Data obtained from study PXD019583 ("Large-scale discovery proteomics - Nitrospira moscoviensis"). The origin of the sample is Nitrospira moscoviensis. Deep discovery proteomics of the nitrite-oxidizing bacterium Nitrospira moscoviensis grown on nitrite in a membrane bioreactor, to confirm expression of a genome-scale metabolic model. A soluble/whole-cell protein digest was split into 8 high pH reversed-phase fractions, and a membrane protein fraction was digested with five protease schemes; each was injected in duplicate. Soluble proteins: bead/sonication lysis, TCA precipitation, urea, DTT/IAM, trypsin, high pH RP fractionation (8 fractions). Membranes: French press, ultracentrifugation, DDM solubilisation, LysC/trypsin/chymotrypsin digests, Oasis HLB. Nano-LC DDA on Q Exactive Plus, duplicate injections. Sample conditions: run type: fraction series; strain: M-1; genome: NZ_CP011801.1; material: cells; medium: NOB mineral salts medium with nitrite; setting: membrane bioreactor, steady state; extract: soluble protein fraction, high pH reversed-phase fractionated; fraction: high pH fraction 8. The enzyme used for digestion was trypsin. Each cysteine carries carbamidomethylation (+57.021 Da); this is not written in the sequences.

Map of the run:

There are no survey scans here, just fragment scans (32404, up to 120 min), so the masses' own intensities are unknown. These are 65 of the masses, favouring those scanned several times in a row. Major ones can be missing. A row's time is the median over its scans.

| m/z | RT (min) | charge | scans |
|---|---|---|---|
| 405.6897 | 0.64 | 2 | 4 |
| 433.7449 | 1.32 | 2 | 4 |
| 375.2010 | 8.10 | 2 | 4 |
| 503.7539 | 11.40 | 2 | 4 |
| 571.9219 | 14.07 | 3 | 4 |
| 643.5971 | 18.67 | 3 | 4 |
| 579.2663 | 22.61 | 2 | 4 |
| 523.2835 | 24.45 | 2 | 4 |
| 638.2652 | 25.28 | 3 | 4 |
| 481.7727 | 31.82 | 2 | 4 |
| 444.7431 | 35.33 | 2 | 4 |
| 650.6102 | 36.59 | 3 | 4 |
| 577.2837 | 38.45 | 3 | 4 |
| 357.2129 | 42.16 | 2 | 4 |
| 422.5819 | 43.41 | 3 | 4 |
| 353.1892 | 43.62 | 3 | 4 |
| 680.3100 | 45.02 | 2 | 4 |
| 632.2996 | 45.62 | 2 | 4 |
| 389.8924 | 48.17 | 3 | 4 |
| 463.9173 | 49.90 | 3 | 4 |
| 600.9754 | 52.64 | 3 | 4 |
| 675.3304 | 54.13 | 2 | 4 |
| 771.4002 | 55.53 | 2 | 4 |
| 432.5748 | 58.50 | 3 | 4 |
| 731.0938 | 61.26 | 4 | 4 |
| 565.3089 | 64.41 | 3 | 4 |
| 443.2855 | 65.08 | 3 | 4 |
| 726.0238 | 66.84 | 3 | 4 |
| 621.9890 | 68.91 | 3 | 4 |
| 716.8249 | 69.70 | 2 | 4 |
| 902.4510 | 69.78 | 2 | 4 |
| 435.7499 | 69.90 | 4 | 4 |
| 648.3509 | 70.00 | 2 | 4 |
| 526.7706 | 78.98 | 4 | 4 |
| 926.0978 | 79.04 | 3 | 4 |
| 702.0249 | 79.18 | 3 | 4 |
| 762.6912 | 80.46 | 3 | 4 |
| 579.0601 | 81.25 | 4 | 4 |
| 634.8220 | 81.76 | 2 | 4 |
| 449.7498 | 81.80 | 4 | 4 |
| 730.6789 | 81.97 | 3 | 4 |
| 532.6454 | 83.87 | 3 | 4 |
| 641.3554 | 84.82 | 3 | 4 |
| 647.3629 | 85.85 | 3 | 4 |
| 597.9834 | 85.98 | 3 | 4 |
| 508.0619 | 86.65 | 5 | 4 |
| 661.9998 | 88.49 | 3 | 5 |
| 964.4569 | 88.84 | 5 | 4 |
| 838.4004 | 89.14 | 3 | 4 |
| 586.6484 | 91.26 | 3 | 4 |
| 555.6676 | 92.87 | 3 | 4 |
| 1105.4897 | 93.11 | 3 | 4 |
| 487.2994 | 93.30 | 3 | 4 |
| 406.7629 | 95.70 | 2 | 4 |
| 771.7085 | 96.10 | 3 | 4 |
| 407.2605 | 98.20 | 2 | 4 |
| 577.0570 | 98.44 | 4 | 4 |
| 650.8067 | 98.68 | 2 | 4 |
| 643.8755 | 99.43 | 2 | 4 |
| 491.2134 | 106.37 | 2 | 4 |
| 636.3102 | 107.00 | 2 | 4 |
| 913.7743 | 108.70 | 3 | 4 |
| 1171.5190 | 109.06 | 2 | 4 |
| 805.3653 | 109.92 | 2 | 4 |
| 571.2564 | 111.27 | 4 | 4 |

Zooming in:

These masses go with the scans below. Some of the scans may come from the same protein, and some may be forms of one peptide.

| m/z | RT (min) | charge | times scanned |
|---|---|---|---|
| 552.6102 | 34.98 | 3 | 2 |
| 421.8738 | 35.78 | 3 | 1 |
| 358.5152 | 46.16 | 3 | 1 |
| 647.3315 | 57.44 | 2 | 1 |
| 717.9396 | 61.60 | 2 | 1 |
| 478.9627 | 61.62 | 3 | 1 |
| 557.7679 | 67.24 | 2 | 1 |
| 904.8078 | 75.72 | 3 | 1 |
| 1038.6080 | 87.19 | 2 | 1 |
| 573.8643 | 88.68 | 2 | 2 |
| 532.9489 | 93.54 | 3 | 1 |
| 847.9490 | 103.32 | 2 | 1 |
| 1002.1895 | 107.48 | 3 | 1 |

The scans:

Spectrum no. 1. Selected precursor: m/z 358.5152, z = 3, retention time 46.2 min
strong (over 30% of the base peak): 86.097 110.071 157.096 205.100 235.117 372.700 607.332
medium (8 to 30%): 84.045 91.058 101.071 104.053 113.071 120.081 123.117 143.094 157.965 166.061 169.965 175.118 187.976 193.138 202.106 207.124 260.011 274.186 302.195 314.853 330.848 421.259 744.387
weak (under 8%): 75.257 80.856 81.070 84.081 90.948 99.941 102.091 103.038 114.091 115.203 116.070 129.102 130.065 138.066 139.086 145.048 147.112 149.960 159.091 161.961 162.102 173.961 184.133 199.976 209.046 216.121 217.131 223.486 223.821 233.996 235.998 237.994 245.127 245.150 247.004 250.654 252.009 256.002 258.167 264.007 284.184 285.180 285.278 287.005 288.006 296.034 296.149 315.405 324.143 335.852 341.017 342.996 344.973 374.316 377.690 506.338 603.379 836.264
Interpreted peaks:
175.118 → y1 +R
274.186 → y2 +V
421.259 → y3 +F
607.332 → y4 +W
744.387 → y5 +H
372.700 → y5^2
205.100 → a2
104.053 → imm. M
110.071 → imm. H
120.081 → imm. F
159.091 → imm. W
Top hit: TMPHWFVR
How sure: very high, 99%

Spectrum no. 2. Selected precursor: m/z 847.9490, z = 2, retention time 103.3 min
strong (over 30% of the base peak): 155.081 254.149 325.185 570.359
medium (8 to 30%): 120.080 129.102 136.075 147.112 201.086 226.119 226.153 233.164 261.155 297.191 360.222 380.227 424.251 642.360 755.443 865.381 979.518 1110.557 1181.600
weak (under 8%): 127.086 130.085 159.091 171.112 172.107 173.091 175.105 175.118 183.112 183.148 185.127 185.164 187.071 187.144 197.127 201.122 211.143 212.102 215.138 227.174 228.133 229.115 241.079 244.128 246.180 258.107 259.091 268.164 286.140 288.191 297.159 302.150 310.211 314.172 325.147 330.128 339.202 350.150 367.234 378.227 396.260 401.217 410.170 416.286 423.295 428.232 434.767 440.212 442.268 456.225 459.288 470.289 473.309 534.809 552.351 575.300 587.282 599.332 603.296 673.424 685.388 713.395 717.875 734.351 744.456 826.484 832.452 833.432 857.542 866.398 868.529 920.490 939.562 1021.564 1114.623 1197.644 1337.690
Interpreted peaks:
147.112 → y1 +K
246.180 → y2 +V
416.286 → y4 +GL
473.309 → y5 +G
570.359 → y6 +P
685.388 → y7 +D
832.452 → y8 +F
979.518 → y9 +F
1110.557 → y10 +M
1181.600 → y11 +A
1337.690 → y13 +GV
717.875 → y14^2 +P
261.155 → b2 +LF
129.102 → y1-H2O
130.085 → y1-NH3
233.164 → a2
212.102 → internal PGG
228.133 → internal GVA
254.149 → internal PGV
302.150 → internal FPG
325.185 → internal PGVA
350.150 → internal AMF
401.217 → internal FPGV
410.170 → internal FFD
424.251 → internal PGGLV
456.225 → internal PGVAM
603.296 → internal PGVAMF
120.080 → imm. F
Top hit: LFPGVAMFFDPGGLVK
How sure: very high, 99%
Probably mixed in: M(+15.99)GKPLVIIAEEVEGEALATLVVNK/3 at m/z 847.14, with y3 360.222, y4 459.288, b6 642.360, y6 673.424, y7 744.456, b7 755.443, y8 857.542, b8 868.529, b9 939.562, b11 1197.644

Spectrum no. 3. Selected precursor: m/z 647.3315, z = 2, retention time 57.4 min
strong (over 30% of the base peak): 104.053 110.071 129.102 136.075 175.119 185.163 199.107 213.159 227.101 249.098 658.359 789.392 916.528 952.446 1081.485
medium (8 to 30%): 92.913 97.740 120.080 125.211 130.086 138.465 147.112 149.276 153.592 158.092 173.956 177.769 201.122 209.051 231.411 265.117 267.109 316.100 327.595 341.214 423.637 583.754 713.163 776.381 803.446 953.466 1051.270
Interpreted peaks:
175.119 → y1 +R
658.359 → y6
789.392 → y7 +M
213.159 → b2 +VL
158.092 → y1-NH3
185.163 → a2
104.053 → imm. M
136.075 → imm. Y
Top hit: VLEYMNQLAGR
How sure: high, 90%

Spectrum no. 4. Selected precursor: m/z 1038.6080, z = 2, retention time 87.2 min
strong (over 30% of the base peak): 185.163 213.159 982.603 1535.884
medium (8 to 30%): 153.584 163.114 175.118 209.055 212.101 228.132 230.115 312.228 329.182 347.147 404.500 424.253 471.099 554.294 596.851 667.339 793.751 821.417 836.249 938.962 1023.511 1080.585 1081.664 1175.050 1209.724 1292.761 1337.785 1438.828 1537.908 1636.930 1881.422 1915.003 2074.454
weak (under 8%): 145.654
Interpreted peaks:
175.118 → y1 +R
982.603 → y9
1081.664 → y10 +V
1209.724 → y11 +Q
1337.785 → y13 +GA
1438.828 → y14 +T
1535.884 → y15 +P
1636.930 → y16 +T
213.159 → b2 +VL
312.228 → b3 +V
596.851 → y11-NH3^2
185.163 → a2
212.101 → internal QT-H2O
228.132 → internal VQ
230.115 → internal QT
329.182 → internal VQT
554.294 → internal PTGAQV
Top hit: VLVQTPTGAQVPLAQLATLR
How sure: very high, 99%

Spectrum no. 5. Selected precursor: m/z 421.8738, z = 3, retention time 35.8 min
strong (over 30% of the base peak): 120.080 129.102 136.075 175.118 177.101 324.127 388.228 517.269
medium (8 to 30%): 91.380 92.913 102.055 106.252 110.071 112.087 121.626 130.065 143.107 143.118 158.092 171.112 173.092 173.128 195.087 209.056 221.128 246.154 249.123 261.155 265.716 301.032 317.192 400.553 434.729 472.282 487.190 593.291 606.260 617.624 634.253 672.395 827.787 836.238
Interpreted peaks:
175.118 → y1 +R
246.154 → y2 +A
317.192 → y3 +A
388.228 → y4 +A
517.269 → y5 +E
195.087 → b2 +GH
324.127 → b3 +E
487.190 → b4 +Y
634.253 → b5 +F
158.092 → y1-NH3
606.260 → a5
102.055 → imm. E
110.071 → imm. H
112.087 → imm. R-NH3
120.080 → imm. F
136.075 → imm. Y
Top hit: GHEYFIEAAAR
How sure: very high, 99%

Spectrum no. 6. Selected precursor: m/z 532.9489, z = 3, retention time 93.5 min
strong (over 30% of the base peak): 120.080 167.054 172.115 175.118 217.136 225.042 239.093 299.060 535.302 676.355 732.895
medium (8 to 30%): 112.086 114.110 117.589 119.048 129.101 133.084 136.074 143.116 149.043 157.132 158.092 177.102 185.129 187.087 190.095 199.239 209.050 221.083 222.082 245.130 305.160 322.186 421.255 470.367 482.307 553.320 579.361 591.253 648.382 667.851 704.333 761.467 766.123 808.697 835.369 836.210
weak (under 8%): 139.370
Interpreted peaks:
175.118 → y1 +R
322.186 → y2 +F
421.255 → y3 +V
535.302 → y4 +N
648.382 → y5 +L
761.467 → y6 +L
676.355 → y11^2
732.895 → y12^2 +L
245.130 → b2 +ML
835.369 → b7
158.092 → y1-NH3
305.160 → y2-NH3
667.851 → y11-NH3^2
217.136 → a2
112.086 → imm. R-NH3
120.080 → imm. F
Top hit: MLGFRDDLLNVFR via the M+1 peak
How sure: very high, 99%

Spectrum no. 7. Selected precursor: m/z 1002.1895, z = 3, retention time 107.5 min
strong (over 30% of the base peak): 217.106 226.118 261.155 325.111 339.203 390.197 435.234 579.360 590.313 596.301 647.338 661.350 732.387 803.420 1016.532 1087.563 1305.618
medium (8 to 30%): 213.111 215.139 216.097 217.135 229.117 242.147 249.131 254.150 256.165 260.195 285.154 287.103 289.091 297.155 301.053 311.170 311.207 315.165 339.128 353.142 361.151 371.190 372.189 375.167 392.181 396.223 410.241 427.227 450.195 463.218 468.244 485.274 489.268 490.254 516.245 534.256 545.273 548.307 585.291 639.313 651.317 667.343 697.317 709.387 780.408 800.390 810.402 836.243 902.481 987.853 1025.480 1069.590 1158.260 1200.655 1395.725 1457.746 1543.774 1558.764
Interpreted peaks:
261.155 → y3 +GGK
390.197 → y4 +E
489.268 → y5 +V
590.313 → y6 +T
661.350 → y7 +A
732.387 → y8 +A
803.420 → y9 +A
1016.532 → y11 +NV
1087.563 → y12 +A
1200.655 → y13 +I
1457.746 → y15 +EQ
463.218 → b4
647.338 → b6 +LA
810.402 → b7 +Y
1025.480 → b9 +NT
372.189 → y4-H2O
242.147 → internal VAA
285.154 → internal ANV
297.155 → internal APQ
315.165 → internal AAAT
339.203 → internal PQI
371.190 → internal QIE
392.181 → internal LYD
410.241 → internal IAPQ
427.227 → internal QIAN
450.195 → internal AYNT
468.244 → internal PQIE
596.301 → internal PQIEQ
709.387 → internal PQIEQI
Top hit: ALYDLAYNTIAPQIEQIANVAAATVEGGK
How sure: high, 95%

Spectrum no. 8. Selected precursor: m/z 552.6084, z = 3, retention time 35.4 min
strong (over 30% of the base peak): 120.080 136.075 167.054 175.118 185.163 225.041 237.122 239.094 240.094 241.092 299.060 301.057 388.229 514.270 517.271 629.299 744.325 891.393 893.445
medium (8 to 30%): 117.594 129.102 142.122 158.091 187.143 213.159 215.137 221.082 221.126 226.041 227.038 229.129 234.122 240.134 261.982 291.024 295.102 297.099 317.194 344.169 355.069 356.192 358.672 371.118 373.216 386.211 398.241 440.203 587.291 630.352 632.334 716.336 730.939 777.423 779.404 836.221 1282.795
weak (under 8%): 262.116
Against scan 5, this peptide measures about 392.20 Da heavier. Shared peaks include that scan's y1, y3, y4 and y5. Shifted by that mass: scan 5's b2 to 587.291 (b5 here), b3 to 716.336 (b6 here).
Interpreted peaks:
175.118 → y1 +R
317.194 → y3 +AA
388.229 → y4 +A
517.271 → y5 +E
630.352 → y6 +I
777.423 → y7 +F
587.291 → b5
716.336 → b6 +E
358.672 → b6^2
440.203 → b7^2 +Y
158.091 → y1-NH3
229.129 → y2-NH3
237.122 → a2
120.080 → imm. F
136.075 → imm. Y
Top hit: TYKGHEYFIEAAAR
How sure: very high, 99%
Probably mixed in: LTFDDGAPNR/2 at m/z 553.26, with b2 215.137, y3 386.211, y5 514.270, y6 629.299, y7 744.325, y8 891.393

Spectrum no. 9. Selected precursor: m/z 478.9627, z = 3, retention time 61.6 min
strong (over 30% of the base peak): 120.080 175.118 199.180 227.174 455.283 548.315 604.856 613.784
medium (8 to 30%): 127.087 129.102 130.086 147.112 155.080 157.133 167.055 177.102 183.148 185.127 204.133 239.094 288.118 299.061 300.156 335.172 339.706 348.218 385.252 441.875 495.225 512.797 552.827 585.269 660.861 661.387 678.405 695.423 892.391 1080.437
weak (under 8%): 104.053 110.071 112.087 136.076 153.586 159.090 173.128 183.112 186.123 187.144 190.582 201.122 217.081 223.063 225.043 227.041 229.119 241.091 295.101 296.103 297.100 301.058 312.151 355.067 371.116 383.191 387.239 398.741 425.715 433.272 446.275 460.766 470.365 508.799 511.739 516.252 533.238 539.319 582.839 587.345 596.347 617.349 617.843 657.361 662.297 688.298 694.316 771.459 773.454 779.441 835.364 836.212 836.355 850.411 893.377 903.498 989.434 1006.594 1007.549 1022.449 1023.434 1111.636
Interpreted peaks:
175.118 → y1 +R
385.252 → y3 +PL
695.423 → y6 +PGR
348.218 → y6^2
398.741 → y7^2 +T
455.283 → y8^2 +L
512.797 → y9^2 +D
548.315 → y10^2 +A
604.856 → y11^2 +I
227.174 → b2 +LL
678.405 → y6-NH3
339.706 → y6-NH3^2
779.441 → y7-NH3
446.275 → y8-H2O^2
1007.549 → y9-NH3
596.347 → y11-NH3^2
199.180 → a2
127.087 → internal PG-CO
155.080 → internal PG
157.133 → internal IA-CO
185.127 → internal IA
201.122 → internal DL-CO
229.119 → internal DL
300.156 → internal IAD
112.087 → imm. R-NH3
Top hit: LLIADLTPGRPLR
How sure: very high, 99%

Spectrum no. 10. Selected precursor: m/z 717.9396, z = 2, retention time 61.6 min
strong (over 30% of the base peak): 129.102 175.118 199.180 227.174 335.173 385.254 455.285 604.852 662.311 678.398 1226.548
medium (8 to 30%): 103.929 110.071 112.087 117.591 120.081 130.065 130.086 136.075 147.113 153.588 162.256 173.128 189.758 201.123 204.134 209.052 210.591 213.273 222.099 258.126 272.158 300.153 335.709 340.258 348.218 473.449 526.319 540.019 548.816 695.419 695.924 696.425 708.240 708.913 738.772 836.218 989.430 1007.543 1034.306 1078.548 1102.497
The same neutral mass as scan 9, at another charge and at about the same time. Recurring here: that scan's b2, y1, y3, y6, y6^2, y8^2 and y11^2.
Interpreted peaks:
175.118 → y1 +R
385.254 → y3 +PL
695.419 → y6 +PGR
348.218 → y6^2
455.285 → y8^2 +LT
604.852 → y11^2 +IAD
227.174 → b2 +LL
340.258 → b3 +I
526.319 → b5 +AD
678.398 → y6-NH3
1007.543 → y9-NH3
199.180 → a2
300.153 → internal IAD
112.087 → imm. R-NH3
Top hit: LLIADLTPGRPLR
How sure: very high, 99%

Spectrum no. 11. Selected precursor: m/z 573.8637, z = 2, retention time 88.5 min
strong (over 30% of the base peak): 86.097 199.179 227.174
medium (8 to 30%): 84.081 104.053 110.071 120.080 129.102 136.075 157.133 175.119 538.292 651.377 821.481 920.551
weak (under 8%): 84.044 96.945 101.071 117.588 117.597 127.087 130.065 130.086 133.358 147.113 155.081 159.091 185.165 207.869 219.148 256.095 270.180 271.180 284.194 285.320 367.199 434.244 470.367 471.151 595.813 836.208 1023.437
Interpreted peaks:
175.119 → y1 +R
538.292 → y4 +SYL
651.377 → y5 +I
821.481 → y7 +GL
920.551 → y8 +V
227.174 → b2 +LL
199.179 → a2
270.180 → internal LVG
284.194 → internal GLI
86.097 → imm. L/I
136.075 → imm. Y
Top hit: LLVGLISYLR
How sure: very high, 99%

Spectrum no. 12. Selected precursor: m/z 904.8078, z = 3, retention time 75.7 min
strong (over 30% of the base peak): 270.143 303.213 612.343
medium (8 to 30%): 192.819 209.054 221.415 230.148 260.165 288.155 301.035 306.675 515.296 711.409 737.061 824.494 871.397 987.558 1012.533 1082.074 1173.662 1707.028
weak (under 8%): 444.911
Interpreted peaks:
303.213 → y2 +KR
515.296 → y4 +PD
612.343 → y5 +P
306.675 → y5^2
711.409 → y6 +V
824.494 → y7 +L
987.558 → y8 +Y
1173.662 → y10 +SV
1082.074 → y20^2
288.155 → b3 +SSL
270.143 → b3-H2O
Top hit: SSLFNPNSGPHSSLISVYLVPPDKR via the M+1 peak
How sure: high, 90%

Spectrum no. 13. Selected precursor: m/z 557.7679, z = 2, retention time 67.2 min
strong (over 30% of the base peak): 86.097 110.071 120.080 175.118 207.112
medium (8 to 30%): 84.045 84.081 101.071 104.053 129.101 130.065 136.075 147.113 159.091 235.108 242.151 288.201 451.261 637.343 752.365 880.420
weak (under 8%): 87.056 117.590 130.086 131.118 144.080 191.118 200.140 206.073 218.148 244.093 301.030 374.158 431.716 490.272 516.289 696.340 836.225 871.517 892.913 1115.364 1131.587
Interpreted peaks:
175.118 → y1 +R
288.201 → y2 +L
451.261 → y3 +Y
637.343 → y4 +W
752.365 → y5 +D
880.420 → y6 +Q
235.108 → b2 +SF
431.716 → y6-H2O^2
207.112 → a2
244.093 → internal QD
84.045 → imm. Q-NH3
86.097 → imm. L/I
101.071 → imm. Q
120.080 → imm. F
136.075 → imm. Y
159.091 → imm. W
Top hit: SFQDWYLR
How sure: very high, 99%

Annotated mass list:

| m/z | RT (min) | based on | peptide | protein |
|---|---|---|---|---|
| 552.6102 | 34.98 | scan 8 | TYKGHEYFIEAAAR | Putative Phosphatidylinositol alpha-mannosyltransferase (A0A0K2GH39) |
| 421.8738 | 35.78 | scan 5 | GHEYFIEAAAR | Putative Phosphatidylinositol alpha-mannosyltransferase (A0A0K2GH39) |
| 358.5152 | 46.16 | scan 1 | TMPHWFVR | acrB |
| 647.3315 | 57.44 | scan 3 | VLEYMNQLAGR | silA |
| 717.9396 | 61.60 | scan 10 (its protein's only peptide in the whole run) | LLIADLTPGRPLR | gppA (rests on one peptide) |
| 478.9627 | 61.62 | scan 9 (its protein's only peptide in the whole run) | LLIADLTPGRPLR | gppA (rests on one peptide) |
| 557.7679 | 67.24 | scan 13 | SFQDWYLR | silA |
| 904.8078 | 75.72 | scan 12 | SSLFNPNSGPHSSLISVYLVPPDKR via the M+1 peak | acrB |
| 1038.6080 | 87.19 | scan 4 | VLVQTPTGAQVPLAQLATLR | silA |
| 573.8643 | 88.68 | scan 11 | LLVGLISYLR | Putative Phosphatidylinositol alpha-mannosyltransferase (A0A0K2GH39) |
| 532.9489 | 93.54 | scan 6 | MLGFRDDLLNVFR via the M+1 peak | Putative Phosphatidylinositol alpha-mannosyltransferase (A0A0K2GH39) |
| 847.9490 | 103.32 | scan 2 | LFPGVAMFFDPGGLVK | acrB |
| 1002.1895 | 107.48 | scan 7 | ALYDLAYNTIAPQIEQIANVAAATVEGGK | acrB |

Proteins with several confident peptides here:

- Scans 1, 2, 7 and 12: 4 peptides of Acriflavin resistance protein acrB (acrB, A0A0K2G7X4). These scans cover residues 152-180, 498-505, 616-640 and 658-673 of its 1062 residues.
- Scans 3, 4 and 13: 3 peptides of Putative cation efflux system protein SilA (silA, A0A0K2GBM3). These scans cover residues 110-120, 158-165 and 781-800 of its 1052 residues.
- Scans 5, 6, 8 and 11: 4 peptides of Putative Phosphatidylinositol alpha-mannosyltransferase (NITMOv2_3525, A0A0K2GH39). These scans cover residues 189-212 and 249-261 of its 371 residues.